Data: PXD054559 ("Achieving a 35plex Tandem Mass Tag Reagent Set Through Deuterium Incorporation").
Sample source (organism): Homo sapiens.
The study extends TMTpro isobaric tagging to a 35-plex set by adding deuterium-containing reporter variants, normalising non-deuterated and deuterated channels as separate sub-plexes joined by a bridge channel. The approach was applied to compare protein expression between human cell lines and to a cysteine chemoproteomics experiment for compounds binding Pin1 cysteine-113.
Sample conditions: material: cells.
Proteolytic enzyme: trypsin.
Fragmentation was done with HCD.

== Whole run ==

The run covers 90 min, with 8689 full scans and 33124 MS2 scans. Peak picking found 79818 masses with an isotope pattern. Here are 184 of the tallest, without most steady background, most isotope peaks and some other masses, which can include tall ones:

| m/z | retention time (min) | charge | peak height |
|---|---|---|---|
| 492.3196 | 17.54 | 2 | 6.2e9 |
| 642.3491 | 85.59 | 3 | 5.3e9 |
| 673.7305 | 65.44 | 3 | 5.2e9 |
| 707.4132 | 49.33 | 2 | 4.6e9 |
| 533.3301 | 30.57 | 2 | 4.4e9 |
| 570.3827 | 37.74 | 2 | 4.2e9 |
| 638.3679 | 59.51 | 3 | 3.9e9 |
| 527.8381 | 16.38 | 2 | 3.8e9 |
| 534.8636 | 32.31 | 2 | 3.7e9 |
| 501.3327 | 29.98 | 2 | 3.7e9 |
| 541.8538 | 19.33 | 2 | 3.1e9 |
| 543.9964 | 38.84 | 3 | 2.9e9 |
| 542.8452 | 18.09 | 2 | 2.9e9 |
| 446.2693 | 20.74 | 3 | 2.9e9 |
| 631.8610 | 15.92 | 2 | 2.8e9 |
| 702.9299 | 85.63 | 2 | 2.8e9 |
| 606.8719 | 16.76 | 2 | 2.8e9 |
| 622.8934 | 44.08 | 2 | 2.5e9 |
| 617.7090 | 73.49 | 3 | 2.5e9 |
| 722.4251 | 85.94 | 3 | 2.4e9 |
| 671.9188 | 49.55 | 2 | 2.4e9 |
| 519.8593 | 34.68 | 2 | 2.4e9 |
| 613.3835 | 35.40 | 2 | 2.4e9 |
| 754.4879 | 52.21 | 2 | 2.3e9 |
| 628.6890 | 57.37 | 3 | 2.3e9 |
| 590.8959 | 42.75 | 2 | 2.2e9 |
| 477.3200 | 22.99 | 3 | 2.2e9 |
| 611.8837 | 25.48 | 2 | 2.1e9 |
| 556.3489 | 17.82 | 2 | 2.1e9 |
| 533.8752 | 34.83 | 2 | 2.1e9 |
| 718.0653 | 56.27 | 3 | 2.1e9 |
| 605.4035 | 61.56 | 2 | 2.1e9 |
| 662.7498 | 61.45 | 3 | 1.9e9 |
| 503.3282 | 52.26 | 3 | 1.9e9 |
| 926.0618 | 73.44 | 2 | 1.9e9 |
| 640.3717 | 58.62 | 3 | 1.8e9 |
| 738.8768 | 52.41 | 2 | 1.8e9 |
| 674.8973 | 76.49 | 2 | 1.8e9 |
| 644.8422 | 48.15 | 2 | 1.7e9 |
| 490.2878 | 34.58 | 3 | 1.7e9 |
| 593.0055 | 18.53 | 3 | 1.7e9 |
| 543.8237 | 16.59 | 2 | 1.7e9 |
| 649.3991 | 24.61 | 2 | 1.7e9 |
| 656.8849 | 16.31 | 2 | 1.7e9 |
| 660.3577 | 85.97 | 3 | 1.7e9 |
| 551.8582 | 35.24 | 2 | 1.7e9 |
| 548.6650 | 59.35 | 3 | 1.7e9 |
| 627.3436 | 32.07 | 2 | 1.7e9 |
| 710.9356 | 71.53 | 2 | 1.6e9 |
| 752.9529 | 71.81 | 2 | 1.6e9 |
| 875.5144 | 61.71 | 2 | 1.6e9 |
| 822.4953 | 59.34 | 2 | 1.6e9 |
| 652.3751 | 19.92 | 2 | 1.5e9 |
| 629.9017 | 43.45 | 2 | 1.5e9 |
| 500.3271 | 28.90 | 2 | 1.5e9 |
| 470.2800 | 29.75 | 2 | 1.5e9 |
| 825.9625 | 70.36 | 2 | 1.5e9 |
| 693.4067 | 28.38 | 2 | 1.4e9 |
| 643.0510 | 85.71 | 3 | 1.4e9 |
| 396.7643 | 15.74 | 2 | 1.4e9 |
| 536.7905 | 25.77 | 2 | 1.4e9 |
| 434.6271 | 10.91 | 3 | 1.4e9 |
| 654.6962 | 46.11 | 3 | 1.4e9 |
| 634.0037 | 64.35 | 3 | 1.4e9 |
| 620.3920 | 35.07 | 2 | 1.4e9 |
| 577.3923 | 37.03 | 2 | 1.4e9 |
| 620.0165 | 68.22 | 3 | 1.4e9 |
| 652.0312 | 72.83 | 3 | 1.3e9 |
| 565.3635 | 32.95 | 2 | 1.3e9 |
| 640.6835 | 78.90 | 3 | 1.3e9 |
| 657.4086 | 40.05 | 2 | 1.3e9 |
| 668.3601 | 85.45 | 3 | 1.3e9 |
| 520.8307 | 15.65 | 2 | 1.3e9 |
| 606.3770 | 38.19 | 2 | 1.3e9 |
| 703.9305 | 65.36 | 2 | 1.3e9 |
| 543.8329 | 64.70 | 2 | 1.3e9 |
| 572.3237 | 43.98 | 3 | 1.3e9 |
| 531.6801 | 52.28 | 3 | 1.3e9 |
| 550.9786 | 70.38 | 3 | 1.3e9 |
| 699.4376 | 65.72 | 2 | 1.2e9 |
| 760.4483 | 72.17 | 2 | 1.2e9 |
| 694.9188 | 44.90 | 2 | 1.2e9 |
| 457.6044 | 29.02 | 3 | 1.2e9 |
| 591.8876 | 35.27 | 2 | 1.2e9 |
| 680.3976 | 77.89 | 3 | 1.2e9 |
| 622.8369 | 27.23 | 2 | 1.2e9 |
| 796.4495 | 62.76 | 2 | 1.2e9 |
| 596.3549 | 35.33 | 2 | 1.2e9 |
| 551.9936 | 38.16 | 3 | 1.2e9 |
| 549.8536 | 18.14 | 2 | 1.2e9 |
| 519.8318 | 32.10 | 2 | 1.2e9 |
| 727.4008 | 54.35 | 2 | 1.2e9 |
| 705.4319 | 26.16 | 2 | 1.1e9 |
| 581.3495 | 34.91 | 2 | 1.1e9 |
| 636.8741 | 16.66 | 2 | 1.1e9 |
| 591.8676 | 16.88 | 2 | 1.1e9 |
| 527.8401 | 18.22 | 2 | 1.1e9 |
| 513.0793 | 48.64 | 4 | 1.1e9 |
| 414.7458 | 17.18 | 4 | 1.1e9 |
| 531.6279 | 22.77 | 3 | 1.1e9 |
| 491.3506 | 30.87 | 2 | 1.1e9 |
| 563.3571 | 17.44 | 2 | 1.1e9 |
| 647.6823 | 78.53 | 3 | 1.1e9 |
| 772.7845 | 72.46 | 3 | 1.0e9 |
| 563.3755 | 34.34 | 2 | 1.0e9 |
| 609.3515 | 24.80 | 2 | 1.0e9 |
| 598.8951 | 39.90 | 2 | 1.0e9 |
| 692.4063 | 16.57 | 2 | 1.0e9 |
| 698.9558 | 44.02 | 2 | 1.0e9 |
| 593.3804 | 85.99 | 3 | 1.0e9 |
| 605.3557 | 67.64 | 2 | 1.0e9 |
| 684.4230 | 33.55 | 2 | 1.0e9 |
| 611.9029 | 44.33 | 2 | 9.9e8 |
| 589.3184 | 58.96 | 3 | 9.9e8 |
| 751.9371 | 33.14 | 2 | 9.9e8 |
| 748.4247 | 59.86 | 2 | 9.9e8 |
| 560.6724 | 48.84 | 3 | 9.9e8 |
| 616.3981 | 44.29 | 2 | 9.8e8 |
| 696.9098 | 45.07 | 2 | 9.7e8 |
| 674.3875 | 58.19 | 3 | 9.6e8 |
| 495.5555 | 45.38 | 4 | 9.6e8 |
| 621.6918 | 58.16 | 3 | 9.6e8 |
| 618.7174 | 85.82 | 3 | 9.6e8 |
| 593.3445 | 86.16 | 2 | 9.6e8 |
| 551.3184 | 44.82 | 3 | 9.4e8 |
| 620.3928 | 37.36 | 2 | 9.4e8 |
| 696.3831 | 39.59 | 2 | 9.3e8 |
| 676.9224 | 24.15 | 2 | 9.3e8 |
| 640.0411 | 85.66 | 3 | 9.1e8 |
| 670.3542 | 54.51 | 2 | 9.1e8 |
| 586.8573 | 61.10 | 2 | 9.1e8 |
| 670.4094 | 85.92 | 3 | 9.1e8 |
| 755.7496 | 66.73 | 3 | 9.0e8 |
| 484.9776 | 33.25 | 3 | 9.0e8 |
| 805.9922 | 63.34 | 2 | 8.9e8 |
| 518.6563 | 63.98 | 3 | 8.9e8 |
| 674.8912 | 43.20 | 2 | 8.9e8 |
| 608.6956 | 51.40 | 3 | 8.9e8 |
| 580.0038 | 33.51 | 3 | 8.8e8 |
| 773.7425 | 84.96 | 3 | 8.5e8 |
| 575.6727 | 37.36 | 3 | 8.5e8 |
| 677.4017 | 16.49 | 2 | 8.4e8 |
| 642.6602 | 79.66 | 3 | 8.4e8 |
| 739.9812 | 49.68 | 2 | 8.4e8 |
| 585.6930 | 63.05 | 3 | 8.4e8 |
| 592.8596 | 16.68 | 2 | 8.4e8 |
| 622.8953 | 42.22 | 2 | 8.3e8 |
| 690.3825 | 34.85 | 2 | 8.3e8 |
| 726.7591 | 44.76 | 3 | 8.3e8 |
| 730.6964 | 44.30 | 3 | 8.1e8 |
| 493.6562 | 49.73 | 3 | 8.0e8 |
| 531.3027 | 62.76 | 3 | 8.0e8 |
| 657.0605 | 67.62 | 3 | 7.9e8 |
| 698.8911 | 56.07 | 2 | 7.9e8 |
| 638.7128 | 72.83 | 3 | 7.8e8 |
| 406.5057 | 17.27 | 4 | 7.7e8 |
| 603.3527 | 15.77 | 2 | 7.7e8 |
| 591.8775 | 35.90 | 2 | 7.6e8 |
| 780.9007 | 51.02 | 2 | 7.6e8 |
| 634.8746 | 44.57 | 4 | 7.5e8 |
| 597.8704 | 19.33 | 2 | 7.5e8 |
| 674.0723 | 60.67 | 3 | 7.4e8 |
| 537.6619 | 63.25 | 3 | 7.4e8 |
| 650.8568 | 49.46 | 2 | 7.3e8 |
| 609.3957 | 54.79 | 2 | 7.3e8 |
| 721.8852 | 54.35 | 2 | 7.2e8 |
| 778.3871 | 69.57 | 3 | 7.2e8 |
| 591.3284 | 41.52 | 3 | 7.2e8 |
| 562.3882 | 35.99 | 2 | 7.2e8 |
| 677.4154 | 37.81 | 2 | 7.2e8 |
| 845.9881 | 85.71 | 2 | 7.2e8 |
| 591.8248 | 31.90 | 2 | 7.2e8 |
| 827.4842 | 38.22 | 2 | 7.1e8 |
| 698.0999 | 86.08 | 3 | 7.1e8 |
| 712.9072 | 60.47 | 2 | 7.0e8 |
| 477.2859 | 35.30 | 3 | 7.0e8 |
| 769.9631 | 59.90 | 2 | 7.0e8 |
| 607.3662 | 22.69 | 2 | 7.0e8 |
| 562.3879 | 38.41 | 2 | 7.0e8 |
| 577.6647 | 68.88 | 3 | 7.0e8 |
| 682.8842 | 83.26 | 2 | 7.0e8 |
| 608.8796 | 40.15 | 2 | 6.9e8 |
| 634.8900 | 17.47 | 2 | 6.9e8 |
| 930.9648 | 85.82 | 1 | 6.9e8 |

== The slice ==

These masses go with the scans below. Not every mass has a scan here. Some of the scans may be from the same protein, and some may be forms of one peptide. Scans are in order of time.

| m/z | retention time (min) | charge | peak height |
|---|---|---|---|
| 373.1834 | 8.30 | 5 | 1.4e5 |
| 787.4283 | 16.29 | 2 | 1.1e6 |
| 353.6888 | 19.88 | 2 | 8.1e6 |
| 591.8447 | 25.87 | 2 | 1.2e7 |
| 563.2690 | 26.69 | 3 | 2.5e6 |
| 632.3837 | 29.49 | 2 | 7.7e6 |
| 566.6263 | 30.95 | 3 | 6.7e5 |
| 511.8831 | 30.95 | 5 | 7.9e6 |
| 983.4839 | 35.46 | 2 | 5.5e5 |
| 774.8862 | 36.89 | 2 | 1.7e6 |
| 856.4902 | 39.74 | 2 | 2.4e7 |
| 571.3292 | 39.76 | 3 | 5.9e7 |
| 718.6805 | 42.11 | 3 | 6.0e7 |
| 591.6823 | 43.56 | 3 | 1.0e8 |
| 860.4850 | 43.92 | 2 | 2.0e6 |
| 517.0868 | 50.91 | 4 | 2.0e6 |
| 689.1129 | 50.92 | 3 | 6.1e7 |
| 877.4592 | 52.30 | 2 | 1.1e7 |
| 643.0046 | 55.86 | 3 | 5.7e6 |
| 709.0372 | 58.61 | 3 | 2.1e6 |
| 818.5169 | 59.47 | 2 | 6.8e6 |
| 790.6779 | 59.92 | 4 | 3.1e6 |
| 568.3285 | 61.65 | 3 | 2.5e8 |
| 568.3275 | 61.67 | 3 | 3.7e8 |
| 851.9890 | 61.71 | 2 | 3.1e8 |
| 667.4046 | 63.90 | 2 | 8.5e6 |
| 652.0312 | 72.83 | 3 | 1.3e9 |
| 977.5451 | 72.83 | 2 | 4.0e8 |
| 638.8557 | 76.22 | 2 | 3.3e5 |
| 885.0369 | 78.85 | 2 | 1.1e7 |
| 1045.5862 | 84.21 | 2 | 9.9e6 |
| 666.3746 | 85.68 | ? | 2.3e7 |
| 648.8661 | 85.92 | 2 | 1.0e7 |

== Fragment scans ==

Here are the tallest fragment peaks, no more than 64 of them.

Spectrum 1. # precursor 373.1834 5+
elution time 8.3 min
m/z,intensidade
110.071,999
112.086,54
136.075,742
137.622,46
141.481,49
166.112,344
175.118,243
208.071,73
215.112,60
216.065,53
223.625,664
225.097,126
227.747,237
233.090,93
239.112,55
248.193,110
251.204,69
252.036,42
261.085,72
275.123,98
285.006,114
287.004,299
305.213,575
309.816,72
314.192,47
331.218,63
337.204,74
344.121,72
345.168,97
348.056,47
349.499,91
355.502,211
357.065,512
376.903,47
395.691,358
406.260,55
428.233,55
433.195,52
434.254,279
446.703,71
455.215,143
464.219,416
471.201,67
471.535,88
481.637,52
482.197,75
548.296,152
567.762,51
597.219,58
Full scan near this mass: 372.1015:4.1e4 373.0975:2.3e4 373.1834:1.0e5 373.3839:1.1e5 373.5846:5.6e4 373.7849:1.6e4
Marked peaks: imm(H) = 110.071 | imm(R-NH3) = 112.086 | imm(Y) = 136.075 | y2++ = 166.112 | y1 = 175.118 | y3-NH3++ = 215.112 | y3++ = 223.625 | int SH = 225.097 | int HT = 239.112 | int HH = 275.123 | tag ion = 305.213 | y7+++ = 309.816 | y2-NH3 = 314.192 | y2 = 331.218 | y5++ = 345.168 | y8+++ = 355.502 | y6++ = 395.691 | a1 = 406.260 | y3-H2O = 428.233 | b1 = 434.254 | y7-H2O++ = 455.215 | y7++ = 464.219 | int HTQD = 482.197 | b2 = 548.296
Match: [TMTpro]-ENYSHHTQDDRR (almost certain, 99%)
From: TATA-binding protein-associated factor 2N (TAF15, Q92804)

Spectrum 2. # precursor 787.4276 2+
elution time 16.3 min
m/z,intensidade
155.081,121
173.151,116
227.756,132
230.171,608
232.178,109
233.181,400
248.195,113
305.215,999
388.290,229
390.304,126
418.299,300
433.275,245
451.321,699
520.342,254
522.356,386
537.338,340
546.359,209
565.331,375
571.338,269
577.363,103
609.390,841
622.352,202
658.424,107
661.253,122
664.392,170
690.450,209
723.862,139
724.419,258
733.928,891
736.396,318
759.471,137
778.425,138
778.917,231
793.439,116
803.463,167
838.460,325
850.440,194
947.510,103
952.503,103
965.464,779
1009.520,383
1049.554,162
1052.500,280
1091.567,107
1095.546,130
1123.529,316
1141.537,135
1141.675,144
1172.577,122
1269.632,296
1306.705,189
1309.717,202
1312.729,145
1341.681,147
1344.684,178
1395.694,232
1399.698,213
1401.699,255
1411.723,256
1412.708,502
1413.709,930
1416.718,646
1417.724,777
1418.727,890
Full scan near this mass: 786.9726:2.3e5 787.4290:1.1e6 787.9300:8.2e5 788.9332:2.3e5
Marked peaks: tag ion = 305.215 | y1 = 451.321 | y2 = 522.356 | a2 = 537.338 | b2 = 565.331 | y3 = 609.390 | b3 = 622.352 | y4 = 724.419 | b4 = 736.396 | prec-H2O++ = 778.425 | prec-NH3++ = 778.917 | y5 = 838.460 | b5 = 850.440 | y6 = 952.503 | b6 = 965.464 | y7 = 1009.520 | b7 = 1052.500 | a8 = 1095.546 | b8 = 1123.529 | y8 = 1172.577
Match: [TMTpro]-PYGNNDSAK[TMTpro] (almost certain, 99%)
From: Inactive tyrosine-protein kinase PEAK1 (PEAK1, Q9H792)

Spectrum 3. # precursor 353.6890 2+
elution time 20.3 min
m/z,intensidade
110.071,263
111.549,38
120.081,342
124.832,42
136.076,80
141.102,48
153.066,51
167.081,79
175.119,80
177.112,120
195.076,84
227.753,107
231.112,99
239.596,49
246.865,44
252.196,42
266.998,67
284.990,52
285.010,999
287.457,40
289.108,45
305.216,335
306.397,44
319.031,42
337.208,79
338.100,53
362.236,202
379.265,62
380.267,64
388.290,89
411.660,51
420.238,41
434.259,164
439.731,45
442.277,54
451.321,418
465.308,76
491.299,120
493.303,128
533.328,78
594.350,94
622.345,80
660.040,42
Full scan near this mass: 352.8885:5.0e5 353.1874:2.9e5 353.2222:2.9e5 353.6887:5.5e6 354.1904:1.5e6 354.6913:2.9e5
Marked peaks: none
Match: no confident match

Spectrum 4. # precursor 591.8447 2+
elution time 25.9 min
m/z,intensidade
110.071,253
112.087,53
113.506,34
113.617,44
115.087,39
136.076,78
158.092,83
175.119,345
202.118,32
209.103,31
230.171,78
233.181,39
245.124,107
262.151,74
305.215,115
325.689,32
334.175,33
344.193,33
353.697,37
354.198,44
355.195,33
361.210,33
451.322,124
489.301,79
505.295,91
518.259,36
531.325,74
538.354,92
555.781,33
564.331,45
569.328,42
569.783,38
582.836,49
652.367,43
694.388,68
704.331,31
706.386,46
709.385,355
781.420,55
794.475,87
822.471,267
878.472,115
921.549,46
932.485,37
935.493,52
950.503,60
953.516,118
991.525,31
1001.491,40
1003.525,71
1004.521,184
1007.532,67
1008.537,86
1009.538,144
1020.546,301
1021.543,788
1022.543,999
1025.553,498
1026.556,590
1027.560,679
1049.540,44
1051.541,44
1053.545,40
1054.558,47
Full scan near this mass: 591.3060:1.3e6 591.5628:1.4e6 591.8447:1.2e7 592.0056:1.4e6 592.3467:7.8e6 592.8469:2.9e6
Marked peaks: imm(R-NH3) = 112.087 | imm(Y) = 136.076 | y1-NH3 = 158.092 | y1 = 175.119 | y2-NH3 = 245.124 | y2 = 262.151 | tag ion = 305.215 | int YGL = 334.175 | y3-NH3 = 344.193 | b2 = 489.301 | y5 = 531.325 | prec-H2O++ = 582.836 | b3 = 652.367 | y6 = 694.388 | b4 = 709.385 | y7 = 781.420 | a5 = 794.475 | b5 = 822.471 | b6 = 921.549
Match: [TMTpro]-PSYGLVSR (almost certain, 99%)
From: Glutamyl-tRNA(Gln) amidotransferase subunit A, mitochondrial (QRSL1, Q9H0R6)

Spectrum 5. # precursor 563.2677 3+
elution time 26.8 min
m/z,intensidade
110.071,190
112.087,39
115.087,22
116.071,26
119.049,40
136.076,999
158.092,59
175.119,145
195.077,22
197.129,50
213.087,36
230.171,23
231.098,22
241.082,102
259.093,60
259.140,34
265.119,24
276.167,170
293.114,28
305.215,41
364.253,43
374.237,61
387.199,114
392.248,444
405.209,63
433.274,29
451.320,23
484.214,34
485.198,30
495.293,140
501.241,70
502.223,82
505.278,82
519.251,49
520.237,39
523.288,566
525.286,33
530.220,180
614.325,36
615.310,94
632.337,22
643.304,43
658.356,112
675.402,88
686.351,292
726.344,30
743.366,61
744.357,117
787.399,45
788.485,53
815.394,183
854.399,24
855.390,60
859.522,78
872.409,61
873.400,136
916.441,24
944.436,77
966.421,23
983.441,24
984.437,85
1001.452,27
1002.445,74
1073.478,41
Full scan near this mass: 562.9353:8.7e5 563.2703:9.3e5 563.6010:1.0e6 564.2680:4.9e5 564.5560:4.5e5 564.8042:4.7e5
Marked peaks: imm(R-NH3) = 112.087 | imm(Y) = 136.076 | y1-NH3 = 158.092 | y1 = 175.119 | int ET-H2O = 213.087 | int ET = 231.098 | int EE-H2O = 241.082 | int EE = 259.093 | y2-NH3 = 259.140 | int YE-CO = 265.119 | y2 = 276.167 | int YE = 293.114 | tag ion = 305.215 | a1 = 364.253 | y3-H2O = 387.199 | b1 = 392.248 | y3 = 405.209 | y4-H2O = 484.214 | y4-NH3 = 485.198 | a2 = 495.293 | y4 = 502.223 | b2-H2O = 505.278 | b2 = 523.288 | y5 = 615.310 | a3 = 658.356 | b3 = 686.351 | y6-H2O = 726.344 | y6 = 744.357 | a4 = 787.399 | b4 = 815.394 | y7-H2O = 855.390 | y7 = 873.400 | a5 = 916.441 | b5 = 944.436 | y8-H2O = 984.437 | y8 = 1002.445 | b6 = 1073.478
Match: [TMTpro]-SMYEEEIN[Ammonia-loss]ETR (more likely than not, 70%)
From: Lamin-B1 (LMNB1, P20700), if the peptide is right

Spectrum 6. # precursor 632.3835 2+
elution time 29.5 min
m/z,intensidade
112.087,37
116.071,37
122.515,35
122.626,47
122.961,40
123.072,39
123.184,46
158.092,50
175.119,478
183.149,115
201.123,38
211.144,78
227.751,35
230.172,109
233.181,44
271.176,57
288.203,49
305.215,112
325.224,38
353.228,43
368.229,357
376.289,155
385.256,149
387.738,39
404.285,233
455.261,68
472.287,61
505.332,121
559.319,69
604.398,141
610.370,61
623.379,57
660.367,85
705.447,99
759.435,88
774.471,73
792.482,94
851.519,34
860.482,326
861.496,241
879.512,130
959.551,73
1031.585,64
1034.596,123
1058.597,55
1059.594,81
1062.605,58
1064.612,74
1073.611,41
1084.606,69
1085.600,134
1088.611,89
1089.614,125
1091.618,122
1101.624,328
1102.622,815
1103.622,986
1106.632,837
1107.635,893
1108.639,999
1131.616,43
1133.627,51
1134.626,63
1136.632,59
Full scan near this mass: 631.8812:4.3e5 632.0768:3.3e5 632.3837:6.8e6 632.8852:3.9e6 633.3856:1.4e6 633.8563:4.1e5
Marked peaks: imm(R-NH3) = 112.087 | y1-NH3 = 158.092 | y1 = 175.119 | y2-NH3 = 271.176 | y2 = 288.203 | tag ion = 305.215 | y3-NH3 = 368.229 | a1 = 376.289 | y3 = 385.256 | b1 = 404.285 | y4-NH3 = 455.261 | y4 = 472.287 | b2 = 505.332 | y5 = 559.319 | b3 = 604.398 | prec-H2O++ = 623.379 | y6 = 660.367 | b4 = 705.447 | y7 = 759.435 | b5-H2O = 774.471 | b5 = 792.482 | a6 = 851.519 | y8 = 860.482 | b6-H2O = 861.496 | b6 = 879.512
Match: [TMTpro]-VTVTSSPIR (almost certain, 99%)
From: Golgin-45 (BLZF1, Q9H2G9)

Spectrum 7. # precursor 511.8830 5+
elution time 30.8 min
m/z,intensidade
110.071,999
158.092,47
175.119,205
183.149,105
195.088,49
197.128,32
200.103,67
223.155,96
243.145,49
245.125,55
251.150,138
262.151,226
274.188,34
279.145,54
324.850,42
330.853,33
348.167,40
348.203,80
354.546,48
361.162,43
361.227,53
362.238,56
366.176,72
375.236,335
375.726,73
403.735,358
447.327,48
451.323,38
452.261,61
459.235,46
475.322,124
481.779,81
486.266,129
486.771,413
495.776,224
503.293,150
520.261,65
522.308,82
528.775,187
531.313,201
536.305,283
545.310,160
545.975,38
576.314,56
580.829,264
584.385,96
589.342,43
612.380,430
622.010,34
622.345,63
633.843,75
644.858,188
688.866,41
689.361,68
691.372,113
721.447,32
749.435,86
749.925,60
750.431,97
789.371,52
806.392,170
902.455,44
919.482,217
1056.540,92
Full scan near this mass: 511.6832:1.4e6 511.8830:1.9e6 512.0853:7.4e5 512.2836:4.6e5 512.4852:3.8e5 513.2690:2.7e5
Marked peaks: imm(H) = 110.071 | y1-NH3 = 158.092 | y1 = 175.119 | int HG = 195.088 | int AQ = 200.103 | int IH-CO = 223.155 | y4-H2O++ = 243.145 | y2-NH3 = 245.125 | int IH = 251.150 | y2 = 262.151 | b7+++ = 330.853 | int PIH = 348.203 | b1 = 362.238 | int HLD = 366.176 | y3 = 375.236 | b5++ = 403.735 | a2 = 447.327 | b6++ = 452.261 | b2 = 475.322 | y4-NH3 = 486.266 | b7-H2O++ = 486.771 | b7++ = 495.776 | y4 = 503.293 | y9-NH3++ = 520.261 | y9++ = 528.775 | b8-H2O++ = 536.305 | b8++ = 545.310 | b13+++ = 545.975 | y10-H2O++ = 576.314 | b9++ = 580.829 | a3 = 584.385 | b3 = 612.380 | b15+++ = 622.010 | b15+++ isotope = 622.345 | y11++ = 633.843 | b10++ = 644.858 | y12-H2O++ = 688.866 | y12-NH3++ = 689.361 | y6 = 691.372 | a4 = 721.447 | b4 = 749.435 | b12++ = 749.925 | b12++ isotope = 750.431 | y7-NH3 = 789.371 | y7 = 806.392 | y8-NH3 = 902.455 | y8 = 919.482 | y9 = 1056.540
Match: [TMTpro]-GIHHGPSVAQPIHLDSTQLSR via the M+1 peak (almost certain, 99%)
From: Kinetochore protein Spc24 (SPC24, Q8NBT2)

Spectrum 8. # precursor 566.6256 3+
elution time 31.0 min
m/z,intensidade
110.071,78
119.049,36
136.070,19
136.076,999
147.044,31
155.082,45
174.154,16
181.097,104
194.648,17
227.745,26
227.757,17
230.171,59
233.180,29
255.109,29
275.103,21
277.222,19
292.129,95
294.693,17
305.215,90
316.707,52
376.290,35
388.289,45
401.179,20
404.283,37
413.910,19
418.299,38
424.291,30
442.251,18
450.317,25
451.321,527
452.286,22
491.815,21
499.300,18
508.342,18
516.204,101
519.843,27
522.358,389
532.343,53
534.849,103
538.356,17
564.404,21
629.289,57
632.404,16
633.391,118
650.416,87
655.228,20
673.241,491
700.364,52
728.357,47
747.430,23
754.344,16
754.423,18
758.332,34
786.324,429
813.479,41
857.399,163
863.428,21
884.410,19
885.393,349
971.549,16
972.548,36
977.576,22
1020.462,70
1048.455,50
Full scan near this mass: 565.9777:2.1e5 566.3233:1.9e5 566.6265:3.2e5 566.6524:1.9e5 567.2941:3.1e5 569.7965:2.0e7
Marked peaks: imm(Y) = 136.076 | int YQ = 292.129 | tag ion = 305.215 | a3 = 401.179 | y1 = 451.321 | int DRED = 516.204 | y2 = 522.358 | y3-H2O = 632.404 | y3-NH3 = 633.391 | y3 = 650.416 | b5-H2O = 655.228 | b5 = 673.241 | a6 = 758.332 | b6 = 786.324 | y4 = 813.479 | a7 = 857.399 | b7 = 885.393 | a8 = 1020.462 | b8 = 1048.455
Match: [Acetyl]-DDREDLVYQAK[TMTpro] (almost certain, 99%)
From: 14-3-3 protein epsilon (YWHAE, P62258)

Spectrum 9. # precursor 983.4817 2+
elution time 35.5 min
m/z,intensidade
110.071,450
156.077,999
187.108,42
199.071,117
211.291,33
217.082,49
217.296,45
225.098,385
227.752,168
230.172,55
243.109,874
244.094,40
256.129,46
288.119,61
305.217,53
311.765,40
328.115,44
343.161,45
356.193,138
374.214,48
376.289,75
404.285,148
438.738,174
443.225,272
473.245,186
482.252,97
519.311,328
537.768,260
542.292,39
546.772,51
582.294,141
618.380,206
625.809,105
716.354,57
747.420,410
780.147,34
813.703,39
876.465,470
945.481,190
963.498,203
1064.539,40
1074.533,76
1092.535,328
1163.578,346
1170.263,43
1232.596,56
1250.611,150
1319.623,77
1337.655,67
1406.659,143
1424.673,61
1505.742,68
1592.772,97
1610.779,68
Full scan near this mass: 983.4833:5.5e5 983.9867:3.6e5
Marked peaks: imm(H) = 110.071 | y1 = 156.077 | int SV = 187.108 | int ES-H2O = 199.071 | int ES = 217.082 | y2-H2O = 225.098 | y2 = 243.109 | int SEA = 288.119 | tag ion = 305.217 | y3 = 356.193 | a1 = 376.289 | b1 = 404.285 | y4 = 443.225 | b2 = 519.311 | y5 = 542.292 | b3 = 618.380 | y7 = 716.354 | b4 = 747.420 | b5 = 876.465 | b6-H2O = 945.481 | b6 = 963.498 | a7 = 1064.539 | b7-H2O = 1074.533 | b7 = 1092.535 | b8 = 1163.578 | b9-H2O = 1232.596 | b9 = 1250.611 | b10-H2O = 1319.623 | b10 = 1337.655 | b11-H2O = 1406.659 | b11 = 1424.673 | b12-H2O = 1505.742 | b13-H2O = 1592.772 | b13 = 1610.779
Match: [TMTpro]-VDVEESEASSSVSISH (almost certain, 99%)
From: Lamin-B1 (LMNB1, P20700)

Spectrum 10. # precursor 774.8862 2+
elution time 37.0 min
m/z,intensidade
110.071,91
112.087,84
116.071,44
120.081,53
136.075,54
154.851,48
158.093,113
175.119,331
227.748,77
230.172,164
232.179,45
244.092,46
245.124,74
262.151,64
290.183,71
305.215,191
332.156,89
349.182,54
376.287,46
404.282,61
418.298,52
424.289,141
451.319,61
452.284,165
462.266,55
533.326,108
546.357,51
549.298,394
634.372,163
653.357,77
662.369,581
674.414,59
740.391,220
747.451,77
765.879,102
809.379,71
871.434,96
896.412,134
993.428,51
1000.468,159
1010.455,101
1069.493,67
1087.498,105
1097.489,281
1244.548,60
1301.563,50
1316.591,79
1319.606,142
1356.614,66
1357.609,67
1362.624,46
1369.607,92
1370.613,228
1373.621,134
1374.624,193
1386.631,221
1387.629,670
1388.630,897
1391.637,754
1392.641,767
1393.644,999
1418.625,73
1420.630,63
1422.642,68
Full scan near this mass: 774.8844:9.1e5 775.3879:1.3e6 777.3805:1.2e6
Marked peaks: imm(R-NH3) = 112.087 | imm(F) = 120.081 | y1-NH3 = 158.093 | y1 = 175.119 | y2-NH3 = 245.124 | y2 = 262.151 | tag ion = 305.215 | y3-NH3 = 332.156 | y3 = 349.182 | a1 = 424.289 | b1 = 452.284 | y4 = 462.266 | y5 = 549.298 | b3 = 653.357 | b4 = 740.391 | prec-H2O++ = 765.879 | y7 = 809.379 | b5 = 871.434 | y8 = 896.412 | y9-NH3 = 993.428 | b6 = 1000.468 | y9 = 1010.455 | b7-H2O = 1069.493 | b7 = 1087.498 | y10 = 1097.489
Match: [TMTpro]-FSNSMESLSSR (almost certain, 99%)
From: Inactive tyrosine-protein kinase PEAK1 (PEAK1, Q9H792)

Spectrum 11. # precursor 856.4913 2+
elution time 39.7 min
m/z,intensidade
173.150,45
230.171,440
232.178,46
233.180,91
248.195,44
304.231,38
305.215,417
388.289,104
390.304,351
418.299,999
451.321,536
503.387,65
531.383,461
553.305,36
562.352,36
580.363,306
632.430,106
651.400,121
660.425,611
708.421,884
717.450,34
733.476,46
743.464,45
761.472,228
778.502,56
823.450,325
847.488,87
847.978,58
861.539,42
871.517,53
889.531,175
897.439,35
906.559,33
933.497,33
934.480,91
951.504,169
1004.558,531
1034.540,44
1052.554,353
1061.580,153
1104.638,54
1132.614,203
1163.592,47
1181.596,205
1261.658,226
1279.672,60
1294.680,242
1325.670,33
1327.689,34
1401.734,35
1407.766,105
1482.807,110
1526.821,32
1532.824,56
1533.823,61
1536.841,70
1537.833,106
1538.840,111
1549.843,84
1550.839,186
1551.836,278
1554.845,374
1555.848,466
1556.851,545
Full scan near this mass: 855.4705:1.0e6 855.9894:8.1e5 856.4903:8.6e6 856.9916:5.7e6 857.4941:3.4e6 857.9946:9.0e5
Marked peaks: tag ion = 305.215 | a1 = 390.304 | b1 = 418.299 | y1 = 451.321 | a2 = 503.387 | b2 = 531.383 | y2-H2O = 562.352 | y2 = 580.363 | a3 = 632.430 | y3 = 651.400 | b3 = 660.425 | y4 = 708.421 | a4 = 733.476 | b4-H2O = 743.464 | b4 = 761.472 | y5 = 823.450 | prec-H2O++ = 847.488 | prec-NH3++ = 847.978 | a5 = 861.539 | b5-H2O = 871.517 | b5 = 889.531 | y6-H2O = 933.497 | y6-NH3 = 934.480 | y6 = 951.504 | b6 = 1004.558 | y7-H2O = 1034.540 | y7 = 1052.554 | b7 = 1061.580 | b8 = 1132.614 | y8-H2O = 1163.592 | y8 = 1181.596 | b9 = 1261.658 | y9 = 1294.680
Match: [TMTpro]-LLETQDGAEK[TMTpro] (almost certain, 99%)
From: Kinetochore protein Spc24 (SPC24, Q8NBT2)

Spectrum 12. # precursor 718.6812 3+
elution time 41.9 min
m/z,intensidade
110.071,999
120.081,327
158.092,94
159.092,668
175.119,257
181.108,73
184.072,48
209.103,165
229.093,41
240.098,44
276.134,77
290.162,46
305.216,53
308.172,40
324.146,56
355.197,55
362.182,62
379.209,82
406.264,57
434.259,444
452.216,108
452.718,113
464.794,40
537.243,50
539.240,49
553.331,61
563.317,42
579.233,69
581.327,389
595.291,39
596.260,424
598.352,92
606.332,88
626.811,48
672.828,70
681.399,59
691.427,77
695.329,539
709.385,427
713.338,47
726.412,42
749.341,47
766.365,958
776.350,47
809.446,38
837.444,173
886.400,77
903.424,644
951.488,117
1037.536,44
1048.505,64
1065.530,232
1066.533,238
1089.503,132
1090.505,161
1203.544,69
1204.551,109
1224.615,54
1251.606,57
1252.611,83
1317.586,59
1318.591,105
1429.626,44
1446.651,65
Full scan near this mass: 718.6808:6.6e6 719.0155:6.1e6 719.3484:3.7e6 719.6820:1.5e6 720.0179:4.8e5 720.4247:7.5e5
Marked peaks: imm(H) = 110.071 | imm(F) = 120.081 | y1-NH3 = 158.092 | imm(W) = 159.092 | y1 = 175.119 | int HA-CO = 181.108 | int HA = 209.103 | int NN = 229.093 | int FQ = 276.134 | tag ion = 305.216 | int HAV = 308.172 | int WH = 324.146 | y3-NH3 = 362.182 | y3 = 379.209 | a1 = 406.264 | b1 = 434.259 | y8++ = 452.216 | y8++ isotope = 452.718 | y4 = 539.240 | a2 = 553.331 | b2-H2O = 563.317 | y5-NH3 = 579.233 | b2 = 581.327 | y5 = 596.260 | y6 = 695.329 | b3 = 709.385 | y7-NH3 = 749.341 | y7 = 766.365 | a4 = 809.446 | b4 = 837.444 | y8-NH3 = 886.400 | y8 = 903.424 | b5 = 951.488 | a6 = 1037.536 | b6-NH3 = 1048.505 | b6 = 1065.530 | b6 isotope = 1066.533 | y9 = 1089.503 | y9 isotope = 1090.505 | y10 = 1203.544 | b7 = 1251.606 | b7 isotope = 1252.611 | y11 = 1317.586
Match: [TMTpro]-EFQQNNWHAVGC[Carbamidomethyl]GFR (almost certain, 99%)
From: Methionine adenosyltransferase 2 subunit beta (MAT2B, Q9NZL9)

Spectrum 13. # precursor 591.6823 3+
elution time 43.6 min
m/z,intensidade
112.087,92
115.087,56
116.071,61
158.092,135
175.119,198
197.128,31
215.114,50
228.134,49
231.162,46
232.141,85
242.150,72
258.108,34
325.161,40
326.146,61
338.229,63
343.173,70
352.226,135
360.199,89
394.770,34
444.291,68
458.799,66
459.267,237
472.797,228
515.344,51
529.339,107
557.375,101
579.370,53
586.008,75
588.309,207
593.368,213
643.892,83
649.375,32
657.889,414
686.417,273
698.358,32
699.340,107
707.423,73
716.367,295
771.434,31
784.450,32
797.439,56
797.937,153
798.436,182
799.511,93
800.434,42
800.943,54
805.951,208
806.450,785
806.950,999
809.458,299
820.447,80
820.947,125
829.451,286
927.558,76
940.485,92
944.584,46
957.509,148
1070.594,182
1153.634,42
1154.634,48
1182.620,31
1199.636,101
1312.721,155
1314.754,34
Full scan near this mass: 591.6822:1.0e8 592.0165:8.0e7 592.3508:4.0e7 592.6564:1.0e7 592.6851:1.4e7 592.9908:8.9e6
Marked peaks: imm(R-NH3) = 112.087 | y1-NH3 = 158.092 | y1 = 175.119 | y2-NH3 = 215.114 | int VQ = 228.134 | b1++ = 231.162 | y2 = 232.141 | int LQ = 242.150 | int QE = 258.108 | y3-NH3 = 343.173 | b3++ = 352.226 | y3 = 360.199 | y4 = 459.267 | b5++ = 472.797 | b6++ = 529.339 | b2-NH3 = 557.375 | prec-NH3+++ = 586.008 | y5 = 588.309 | b7++ = 593.368 | b8-NH3++ = 649.375 | b8++ = 657.889 | b3-NH3 = 686.417 | y6-H2O = 698.358 | y6-NH3 = 699.340 | b9++ = 707.423 | y6 = 716.367 | y7 = 829.451 | b5-NH3 = 927.558 | y8-NH3 = 940.485 | b5 = 944.584 | y8 = 957.509 | y9 = 1070.594 | y10-NH3 = 1182.620 | y10 = 1199.636 | y11 = 1312.721
Match: [TMTpro]-RLELQLQEVQGR (almost certain, 99%)
From: Myosin-14 (MYH14, Q7Z406)

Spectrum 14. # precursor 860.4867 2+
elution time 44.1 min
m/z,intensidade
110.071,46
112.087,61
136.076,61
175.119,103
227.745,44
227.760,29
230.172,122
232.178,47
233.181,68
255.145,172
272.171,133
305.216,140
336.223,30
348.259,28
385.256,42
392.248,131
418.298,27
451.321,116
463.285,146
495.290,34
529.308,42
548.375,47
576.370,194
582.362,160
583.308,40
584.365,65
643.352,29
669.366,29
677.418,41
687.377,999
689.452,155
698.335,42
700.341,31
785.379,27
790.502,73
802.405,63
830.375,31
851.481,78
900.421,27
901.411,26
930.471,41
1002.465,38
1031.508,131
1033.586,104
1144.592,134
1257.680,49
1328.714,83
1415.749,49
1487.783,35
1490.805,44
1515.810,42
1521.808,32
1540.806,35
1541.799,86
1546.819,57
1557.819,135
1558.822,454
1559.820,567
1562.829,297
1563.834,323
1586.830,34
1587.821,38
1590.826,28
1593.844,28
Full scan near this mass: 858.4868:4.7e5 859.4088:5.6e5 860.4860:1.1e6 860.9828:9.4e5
Marked peaks: imm(R-NH3) = 112.087 | y1 = 175.119 | y2-NH3 = 255.145 | y2 = 272.171 | tag ion = 305.216 | y3 = 385.256 | b1 = 392.248 | b2 = 463.285 | y5 = 529.308 | a3 = 548.375 | b3 = 576.370 | y7-H2O = 669.366 | y7 = 687.377 | b4 = 689.452 | y8-NH3 = 785.379 | b5 = 790.502 | y8 = 802.405 | prec-H2O++ = 851.481 | y9 = 930.471 | y10 = 1031.508 | b7 = 1033.586 | y11 = 1144.592 | y12 = 1257.680 | y13 = 1328.714
Match: [TMTpro]-SALLTQN[Deamidated]GTGSLPR (almost certain, 99%)
From: Pleckstrin homology-like domain family B member 1 (PHLDB1, Q86UU1)

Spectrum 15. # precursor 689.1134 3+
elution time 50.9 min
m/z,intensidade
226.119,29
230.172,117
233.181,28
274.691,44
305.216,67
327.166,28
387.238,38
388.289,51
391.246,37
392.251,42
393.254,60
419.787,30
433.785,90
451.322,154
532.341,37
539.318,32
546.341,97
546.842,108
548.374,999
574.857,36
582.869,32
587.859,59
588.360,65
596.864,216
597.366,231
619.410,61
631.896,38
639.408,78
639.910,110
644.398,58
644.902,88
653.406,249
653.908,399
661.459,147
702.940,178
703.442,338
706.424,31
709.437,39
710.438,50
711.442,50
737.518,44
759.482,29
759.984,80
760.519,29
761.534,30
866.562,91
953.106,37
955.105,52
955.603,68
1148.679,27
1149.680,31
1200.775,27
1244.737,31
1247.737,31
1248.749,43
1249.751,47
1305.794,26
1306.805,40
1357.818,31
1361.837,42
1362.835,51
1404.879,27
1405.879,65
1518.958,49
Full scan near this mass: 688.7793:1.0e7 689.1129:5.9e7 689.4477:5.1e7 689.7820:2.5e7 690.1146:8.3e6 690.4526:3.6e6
Marked peaks: int PQ = 226.119 | y2++ = 274.691 | tag ion = 305.216 | int PQT = 327.166 | b2++ = 433.785 | y1 = 451.322 | int PQTLV = 539.318 | b4++ = 546.341 | b4++ isotope = 546.842 | y2 = 548.374 | b5-H2O++ = 587.859 | b5-H2O++ isotope = 588.360 | b5++ = 596.864 | b5++ isotope = 597.366 | b6-H2O++ = 644.398 | b6-H2O++ isotope = 644.902 | b6++ = 653.406 | b6++ isotope = 653.908 | y3 = 661.459 | b7++ = 702.940 | b1 = 737.518 | b8++ = 759.482 | b2 = 866.562 | b6 = 1305.794 | b6 isotope = 1306.805 | b7 = 1404.879
Match: [TMTpro]-K[TMTpro]EPQTLVIPK[TMTpro] (almost certain, 99%)
From: PRKR-interacting protein 1 (PRKRIP1, Q9H875)

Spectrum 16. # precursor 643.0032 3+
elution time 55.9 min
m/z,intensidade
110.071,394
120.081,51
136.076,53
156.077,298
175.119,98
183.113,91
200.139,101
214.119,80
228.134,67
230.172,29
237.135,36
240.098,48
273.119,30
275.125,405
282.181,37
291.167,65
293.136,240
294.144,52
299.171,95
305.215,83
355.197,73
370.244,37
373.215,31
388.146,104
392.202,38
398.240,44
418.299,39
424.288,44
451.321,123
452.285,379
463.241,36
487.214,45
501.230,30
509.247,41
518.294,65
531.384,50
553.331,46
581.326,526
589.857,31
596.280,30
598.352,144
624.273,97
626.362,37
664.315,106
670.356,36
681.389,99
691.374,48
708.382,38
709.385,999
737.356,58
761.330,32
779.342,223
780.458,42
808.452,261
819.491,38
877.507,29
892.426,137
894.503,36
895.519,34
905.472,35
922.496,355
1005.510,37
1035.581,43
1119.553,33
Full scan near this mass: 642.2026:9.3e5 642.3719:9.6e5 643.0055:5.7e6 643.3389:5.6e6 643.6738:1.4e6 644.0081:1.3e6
Marked peaks: imm(H) = 110.071 | imm(F) = 120.081 | y1 = 156.077 | int QV-CO = 200.139 | int VN = 214.119 | int QV = 228.134 | int VH = 237.135 | int SNA = 273.119 | y2-H2O = 275.125 | y2 = 293.136 | tag ion = 305.215 | int DSNA = 388.146 | y3 = 392.202 | a1 = 424.288 | b1 = 452.285 | y4 = 463.241 | a2 = 553.331 | b2 = 581.326 | y6 = 664.315 | a3 = 681.389 | b3-H2O = 691.374 | b3 = 709.385 | y7-H2O = 761.330 | y7 = 779.342 | a4 = 780.458 | b4 = 808.452 | y8 = 892.426 | a5 = 894.503 | b5-NH3 = 905.472 | b5 = 922.496 | y9 = 1005.510 | b6 = 1035.581 | y10 = 1119.553
Match: [TMTpro]-FEQVNLLDSNAVHH (almost certain, 99%)
From: Methionine adenosyltransferase 2 subunit beta (MAT2B, Q9NZL9)

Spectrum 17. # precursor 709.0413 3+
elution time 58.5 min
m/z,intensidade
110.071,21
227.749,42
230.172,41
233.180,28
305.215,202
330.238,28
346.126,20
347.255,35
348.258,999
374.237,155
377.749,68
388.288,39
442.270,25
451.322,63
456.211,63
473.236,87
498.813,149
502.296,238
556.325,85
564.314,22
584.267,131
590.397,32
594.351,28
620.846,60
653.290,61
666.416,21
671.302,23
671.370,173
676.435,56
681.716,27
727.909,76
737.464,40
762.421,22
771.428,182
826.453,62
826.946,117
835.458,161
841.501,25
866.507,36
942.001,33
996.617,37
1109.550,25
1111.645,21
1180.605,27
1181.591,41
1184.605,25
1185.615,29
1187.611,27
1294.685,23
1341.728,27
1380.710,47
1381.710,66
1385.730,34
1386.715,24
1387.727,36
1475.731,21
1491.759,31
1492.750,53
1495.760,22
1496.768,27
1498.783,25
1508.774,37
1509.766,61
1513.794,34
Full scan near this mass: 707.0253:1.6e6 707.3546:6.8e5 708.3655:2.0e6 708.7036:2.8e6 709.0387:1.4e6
Marked peaks: tag ion = 305.215 | int TED = 346.126 | y3++ = 377.749 | y4++ = 442.270 | y1 = 451.322 | b1 = 456.211 | y5++ = 498.813 | y6++ = 556.325 | b2 = 584.267 | y2-NH3 = 590.397 | y7++ = 620.846 | b3-H2O = 653.290 | b3 = 671.302 | y8++ = 671.370 | y9++ = 727.909 | y3-NH3 = 737.464 | y10-H2O++ = 762.421 | y10++ = 771.428 | y11-H2O++ = 826.453 | y11-NH3++ = 826.946 | y11++ = 835.458 | y4-NH3 = 866.507 | y5 = 996.617 | y6 = 1111.645 | y8 = 1341.728
Match: [TMTpro]-C[Trioxidation]QSLTEDLEFRK[TMTpro] (highly likely, 90%)
From: Lamin-B1 (LMNB1, P20700)

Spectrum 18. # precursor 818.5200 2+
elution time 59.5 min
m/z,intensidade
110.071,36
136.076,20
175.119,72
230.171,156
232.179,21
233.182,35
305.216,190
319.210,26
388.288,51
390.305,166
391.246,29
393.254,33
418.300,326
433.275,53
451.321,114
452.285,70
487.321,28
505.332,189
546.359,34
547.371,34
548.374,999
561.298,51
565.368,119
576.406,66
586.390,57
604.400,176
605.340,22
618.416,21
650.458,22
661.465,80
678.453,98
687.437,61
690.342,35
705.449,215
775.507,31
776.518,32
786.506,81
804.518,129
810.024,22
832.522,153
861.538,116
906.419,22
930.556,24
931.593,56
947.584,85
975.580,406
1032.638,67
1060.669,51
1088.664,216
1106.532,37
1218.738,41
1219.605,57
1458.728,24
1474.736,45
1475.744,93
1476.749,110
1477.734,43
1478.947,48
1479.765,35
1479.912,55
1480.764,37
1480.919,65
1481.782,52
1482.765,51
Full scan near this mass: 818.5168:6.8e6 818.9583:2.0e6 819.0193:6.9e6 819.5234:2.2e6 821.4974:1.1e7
Marked peaks: tag ion = 305.216 | a1 = 390.305 | b1 = 418.300 | y1 = 451.321 | b2-H2O = 487.321 | b2 = 505.332 | y2 = 548.374 | a3 = 576.406 | b3-H2O = 586.390 | b3 = 604.400 | b4-H2O = 687.437 | b4 = 705.449 | y4 = 775.507 | a5 = 776.518 | b5-H2O = 786.506 | b5 = 804.518 | y5 = 832.522 | b6 = 861.538 | y6 = 931.593 | a7 = 947.584 | b7 = 975.580 | y7 = 1032.638 | a8 = 1060.669 | b8 = 1088.664 | y9 = 1218.738
Match: [TMTpro]-ISVTVGNIPK[TMTpro] (almost certain, 99%)
From: DNA-dependent metalloprotease SPRTN (SPRTN, Q9H040)

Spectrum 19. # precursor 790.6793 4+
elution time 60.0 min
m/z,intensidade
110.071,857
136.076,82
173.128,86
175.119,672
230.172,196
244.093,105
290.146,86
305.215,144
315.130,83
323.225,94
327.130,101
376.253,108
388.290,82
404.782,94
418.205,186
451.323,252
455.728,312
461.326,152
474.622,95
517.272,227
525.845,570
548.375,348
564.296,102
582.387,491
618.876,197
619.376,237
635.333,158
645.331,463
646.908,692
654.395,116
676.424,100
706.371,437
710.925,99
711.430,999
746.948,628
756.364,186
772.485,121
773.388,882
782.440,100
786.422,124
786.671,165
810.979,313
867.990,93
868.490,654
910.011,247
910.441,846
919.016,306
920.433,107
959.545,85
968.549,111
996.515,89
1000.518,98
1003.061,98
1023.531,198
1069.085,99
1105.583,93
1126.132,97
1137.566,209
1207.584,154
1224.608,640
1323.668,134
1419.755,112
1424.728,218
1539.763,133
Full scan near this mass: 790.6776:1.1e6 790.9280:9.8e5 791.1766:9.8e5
Marked peaks: imm(H) = 110.071 | y1 = 175.119 | int QD = 244.093 | y2 = 290.146 | tag ion = 305.215 | int AQD = 315.130 | b1 = 376.253 | b2++ = 404.782 | y3 = 418.205 | y7++ = 455.728 | b3++ = 461.326 | y4 = 517.272 | b4++ = 525.845 | b5++ = 582.387 | y5 = 645.331 | b6++ = 646.908 | b7++ = 711.430 | b8++ = 746.948 | y6-NH3 = 756.364 | y6 = 773.388 | prec-NH3++++ = 786.422 | prec-NH3++++ isotope = 786.671 | b9++ = 810.979 | b10++ = 868.490 | b11-H2O++ = 910.011 | y7 = 910.441 | b11++ = 919.016 | b12-H2O++ = 959.545 | b12++ = 968.549 | b13-H2O++ = 1003.061 | y8 = 1023.531 | b14++ = 1069.085 | y9 = 1137.566 | y10-NH3 = 1207.584 | y10 = 1224.608 | y11 = 1323.668 | y12 = 1424.728 | y13 = 1539.763
Match: [TMTpro]-AK[TMTpro]LELEEAQDTVSNLHQQVQDR (almost certain, 99%)
From: Coiled-coil domain-containing protein 18 (CCDC18, Q5T9S5)

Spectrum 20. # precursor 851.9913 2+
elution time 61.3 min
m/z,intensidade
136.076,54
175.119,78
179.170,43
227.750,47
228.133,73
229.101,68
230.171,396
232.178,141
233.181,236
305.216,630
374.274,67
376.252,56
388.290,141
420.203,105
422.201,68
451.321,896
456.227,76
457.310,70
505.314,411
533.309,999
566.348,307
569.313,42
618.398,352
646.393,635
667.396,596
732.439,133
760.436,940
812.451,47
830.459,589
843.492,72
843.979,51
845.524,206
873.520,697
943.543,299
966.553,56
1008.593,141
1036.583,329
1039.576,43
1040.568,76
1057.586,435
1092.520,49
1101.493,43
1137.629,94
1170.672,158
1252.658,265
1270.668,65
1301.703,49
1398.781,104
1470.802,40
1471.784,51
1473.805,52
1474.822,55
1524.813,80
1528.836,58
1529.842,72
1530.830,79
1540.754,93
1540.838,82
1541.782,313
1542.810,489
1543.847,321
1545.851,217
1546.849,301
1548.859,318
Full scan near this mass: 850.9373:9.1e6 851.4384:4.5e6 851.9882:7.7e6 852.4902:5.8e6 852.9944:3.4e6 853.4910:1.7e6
Marked peaks: imm(Y) = 136.076 | int IN = 228.133 | tag ion = 305.216 | a1 = 374.274 | y1 = 451.321 | a2 = 505.314 | b2 = 533.309 | y2 = 566.348 | a3 = 618.398 | b3 = 646.393 | y3 = 667.396 | a4 = 732.439 | b4 = 760.436 | y4-H2O = 812.451 | y4 = 830.459 | a5 = 845.524 | b5 = 873.520 | y5 = 943.543 | a6 = 1008.593 | b6 = 1036.583 | y6-H2O = 1039.576 | y6-NH3 = 1040.568 | y6 = 1057.586 | b7 = 1137.629 | y7 = 1170.672 | b8 = 1252.658 | y8 = 1301.703
Match: [TMTpro]-PMINLYTDK[TMTpro] (almost certain, 99%)
From: TATA-binding protein-associated factor 2N (TAF15, Q92804)

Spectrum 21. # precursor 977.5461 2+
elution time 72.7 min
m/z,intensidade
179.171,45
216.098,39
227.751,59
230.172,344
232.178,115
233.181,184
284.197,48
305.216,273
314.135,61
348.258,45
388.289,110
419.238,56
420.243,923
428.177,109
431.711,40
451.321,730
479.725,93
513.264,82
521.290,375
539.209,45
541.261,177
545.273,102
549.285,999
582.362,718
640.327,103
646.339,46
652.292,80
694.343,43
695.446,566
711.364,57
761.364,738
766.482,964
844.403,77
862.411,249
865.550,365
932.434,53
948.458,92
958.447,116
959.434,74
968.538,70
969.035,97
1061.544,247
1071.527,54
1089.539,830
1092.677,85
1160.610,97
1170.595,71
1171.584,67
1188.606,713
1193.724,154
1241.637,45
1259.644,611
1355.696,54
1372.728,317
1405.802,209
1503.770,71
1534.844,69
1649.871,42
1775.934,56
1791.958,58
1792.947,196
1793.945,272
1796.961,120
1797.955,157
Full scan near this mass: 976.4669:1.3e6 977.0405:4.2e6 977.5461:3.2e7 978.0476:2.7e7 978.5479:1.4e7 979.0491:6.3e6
Marked peaks: int TN = 216.098 | int LVA = 284.197 | tag ion = 305.216 | int PDT = 314.135 | b1 = 420.243 | int PDTN = 428.177 | y1 = 451.321 | a2 = 521.290 | int PDTNL = 541.261 | b2 = 549.285 | y2 = 582.362 | int PDTNLV = 640.327 | b3 = 646.339 | y3 = 695.446 | b4 = 761.364 | y4 = 766.482 | b5-H2O = 844.403 | b5 = 862.411 | y5 = 865.550 | b6-H2O = 958.447 | b6-NH3 = 959.434 | prec-H2O++ = 968.538 | prec-NH3++ = 969.035 | a7 = 1061.544 | b7-H2O = 1071.527 | b7 = 1089.539 | y7 = 1092.677 | a8 = 1160.610 | b8-H2O = 1170.595 | b8-NH3 = 1171.584 | b8 = 1188.606 | y8 = 1193.724 | b9-H2O = 1241.637 | b9 = 1259.644 | b10-NH3 = 1355.696 | b10 = 1372.728 | y10 = 1405.802 | b11 = 1503.770 | y11 = 1534.844
Match: [TMTpro]-DEPDTNLVALMK[TMTpro] (almost certain, 99%)
From: Activator of 90 kDa heat shock protein ATPase homolog 1 (AHSA1, O95433)

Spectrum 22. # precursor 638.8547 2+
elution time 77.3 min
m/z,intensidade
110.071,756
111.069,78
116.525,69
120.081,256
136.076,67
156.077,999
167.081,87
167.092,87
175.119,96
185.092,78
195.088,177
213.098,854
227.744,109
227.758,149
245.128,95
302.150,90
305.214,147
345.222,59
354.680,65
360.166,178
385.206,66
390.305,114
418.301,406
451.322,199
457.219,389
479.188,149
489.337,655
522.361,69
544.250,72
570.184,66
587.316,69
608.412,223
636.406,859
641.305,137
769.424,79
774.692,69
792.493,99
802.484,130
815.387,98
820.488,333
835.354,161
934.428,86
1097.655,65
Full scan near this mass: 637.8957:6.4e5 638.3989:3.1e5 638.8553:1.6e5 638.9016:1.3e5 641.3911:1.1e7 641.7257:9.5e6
Marked peaks: imm(H) = 110.071 | imm(F) = 120.081 | y1 = 156.077 | int PS-H2O = 167.081 | int PS = 185.092 | y2-H2O = 195.088 | y2 = 213.098 | int FP = 245.128 | int PFG = 302.150 | tag ion = 305.214 | y3 = 360.166 | a1 = 390.305 | b1 = 418.301 | y4 = 457.219 | b2 = 489.337 | y5 = 544.250 | a3 = 608.412 | b3 = 636.406 | y6 = 641.305 | a5 = 792.493 | b5-H2O = 802.484 | b5 = 820.488
Match: [TMTpro]-LAFPSPFGH (almost certain, 99%)
From: Sequestosome-1 (SQSTM1, Q13501)

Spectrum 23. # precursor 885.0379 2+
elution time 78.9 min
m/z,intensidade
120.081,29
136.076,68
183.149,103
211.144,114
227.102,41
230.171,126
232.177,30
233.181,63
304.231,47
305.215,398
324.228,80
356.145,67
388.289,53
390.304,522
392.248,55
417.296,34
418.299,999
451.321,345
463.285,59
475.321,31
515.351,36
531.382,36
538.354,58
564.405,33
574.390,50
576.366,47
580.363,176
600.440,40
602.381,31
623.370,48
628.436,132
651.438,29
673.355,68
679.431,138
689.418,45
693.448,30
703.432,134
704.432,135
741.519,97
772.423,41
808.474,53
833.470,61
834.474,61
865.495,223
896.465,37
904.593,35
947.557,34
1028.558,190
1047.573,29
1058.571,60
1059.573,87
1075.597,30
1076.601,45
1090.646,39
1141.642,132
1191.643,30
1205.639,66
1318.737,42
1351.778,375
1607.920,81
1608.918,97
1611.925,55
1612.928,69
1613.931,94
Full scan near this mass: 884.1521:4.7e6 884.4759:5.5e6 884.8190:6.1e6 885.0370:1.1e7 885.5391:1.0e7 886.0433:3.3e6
Marked peaks: imm(Y) = 136.076 | int PI-CO = 183.149 | int PI = 211.144 | tag ion = 305.215 | int PIL = 324.228 | a1 = 390.304 | b1 = 418.299 | y1 = 451.321 | b2 = 515.351 | y2 = 580.363 | a3 = 600.440 | b3 = 628.436 | int PILYGE = 673.355 | y3 = 679.431 | b4 = 741.519 | y4 = 808.474 | y5 = 865.495 | y6 = 1028.558 | b7 = 1090.646 | y7 = 1141.642 | y9 = 1351.778
Match: [TMTpro]-IPILYGEVEK[TMTpro] (almost certain, 99%)
From: Methionine adenosyltransferase 2 subunit beta (MAT2B, Q9NZL9)

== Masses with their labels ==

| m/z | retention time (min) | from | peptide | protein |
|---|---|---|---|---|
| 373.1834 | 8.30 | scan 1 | [TMTpro]-ENYSHHTQDDRR | TAF15 |
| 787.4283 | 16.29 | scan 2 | [TMTpro]-PYGNNDSAK[TMTpro] | PEAK1 |
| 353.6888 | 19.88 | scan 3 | unassigned | - |
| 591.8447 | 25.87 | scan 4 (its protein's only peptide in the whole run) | [TMTpro]-PSYGLVSR | QRSL1 (rests on one peptide) |
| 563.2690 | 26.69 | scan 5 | [TMTpro]-SMYEEEIN[Ammonia-loss]ETR (uncertain) | LMNB1, if the peptide is right |
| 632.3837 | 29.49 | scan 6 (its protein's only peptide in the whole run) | [TMTpro]-VTVTSSPIR | BLZF1 (rests on one peptide) |
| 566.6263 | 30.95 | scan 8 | [Acetyl]-DDREDLVYQAK[TMTpro] | YWHAE |
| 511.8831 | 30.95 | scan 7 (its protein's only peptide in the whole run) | [TMTpro]-GIHHGPSVAQPIHLDSTQLSR via the M+1 peak | SPC24 (rests on one peptide) |
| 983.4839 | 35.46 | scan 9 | [TMTpro]-VDVEESEASSSVSISH | LMNB1 |
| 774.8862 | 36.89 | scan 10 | [TMTpro]-FSNSMESLSSR | PEAK1 |
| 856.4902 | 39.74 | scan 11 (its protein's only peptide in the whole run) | [TMTpro]-LLETQDGAEK[TMTpro] | SPC24 (rests on one peptide) |
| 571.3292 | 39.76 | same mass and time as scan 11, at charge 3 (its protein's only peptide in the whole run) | [TMTpro]-LLETQDGAEK[TMTpro] | SPC24 (rests on one peptide) |
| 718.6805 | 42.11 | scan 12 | [TMTpro]-EFQQNNWHAVGC[Carbamidomethyl]GFR | MAT2B |
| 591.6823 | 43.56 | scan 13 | [TMTpro]-RLELQLQEVQGR | MYH14 |
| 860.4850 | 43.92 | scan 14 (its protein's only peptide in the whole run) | [TMTpro]-SALLTQN[Deamidated]GTGSLPR | PHLDB1 (rests on one peptide) |
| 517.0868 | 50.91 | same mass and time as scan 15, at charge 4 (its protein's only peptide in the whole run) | [TMTpro]-K[TMTpro]EPQTLVIPK[TMTpro] | PRKRIP1 (rests on one peptide) |
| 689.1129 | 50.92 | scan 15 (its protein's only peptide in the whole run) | [TMTpro]-K[TMTpro]EPQTLVIPK[TMTpro] | PRKRIP1 (rests on one peptide) |
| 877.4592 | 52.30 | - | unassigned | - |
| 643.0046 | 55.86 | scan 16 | [TMTpro]-FEQVNLLDSNAVHH | MAT2B |
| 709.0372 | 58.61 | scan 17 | [TMTpro]-C[Trioxidation]QSLTEDLEFRK[TMTpro] | LMNB1 |
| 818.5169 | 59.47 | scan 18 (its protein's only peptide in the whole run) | [TMTpro]-ISVTVGNIPK[TMTpro] | SPRTN (rests on one peptide) |
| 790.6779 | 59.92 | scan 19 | [TMTpro]-AK[TMTpro]LELEEAQDTVSNLHQQVQDR | CCDC18 |
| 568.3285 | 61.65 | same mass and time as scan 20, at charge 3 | [TMTpro]-PMINLYTDK[TMTpro] | TAF15 |
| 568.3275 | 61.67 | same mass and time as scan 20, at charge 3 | [TMTpro]-PMINLYTDK[TMTpro] | TAF15 |
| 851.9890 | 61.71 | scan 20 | [TMTpro]-PMINLYTDK[TMTpro] | TAF15 |
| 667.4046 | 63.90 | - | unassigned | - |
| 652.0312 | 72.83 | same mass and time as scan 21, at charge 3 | [TMTpro]-DEPDTNLVALMK[TMTpro] | AHSA1 |
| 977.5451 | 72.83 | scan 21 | [TMTpro]-DEPDTNLVALMK[TMTpro] | AHSA1 |
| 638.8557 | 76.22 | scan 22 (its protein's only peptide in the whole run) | [TMTpro]-LAFPSPFGH | SQSTM1 (rests on one peptide) |
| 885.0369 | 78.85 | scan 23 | [TMTpro]-IPILYGEVEK[TMTpro] | MAT2B |
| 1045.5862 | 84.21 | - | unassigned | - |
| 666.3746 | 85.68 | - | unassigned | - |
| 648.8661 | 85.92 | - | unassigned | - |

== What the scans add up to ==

- Scans 1 and 20: 2 peptides of TATA-binding protein-associated factor 2N (TAF15, Q92804). These scans cover residues 154-165 and 269-277 of its 592 residues.
- Scans 2 and 10: 2 peptides of Inactive tyrosine-protein kinase PEAK1 (PEAK1, Q9H792). These scans cover residues 132-140 and 1247-1257 of its 1746 residues.
- Scans 7 and 11: 2 peptides of Kinetochore protein Spc24 (SPC24, Q8NBT2). These scans cover residues 41-50 and 162-182 of its 197 residues.
- Scans 9 and 17: 2 peptides of Lamin-B1 (LMNB1, P20700). These scans cover residues 198-209 and 419-434 of its 586 residues. Scan 5 may belong here too.
- Scans 12, 16 and 23: 3 peptides of Methionine adenosyltransferase 2 subunit beta (MAT2B, Q9NZL9). These scans cover residues 47-61, 67-80 and 182-191 of its 334 residues.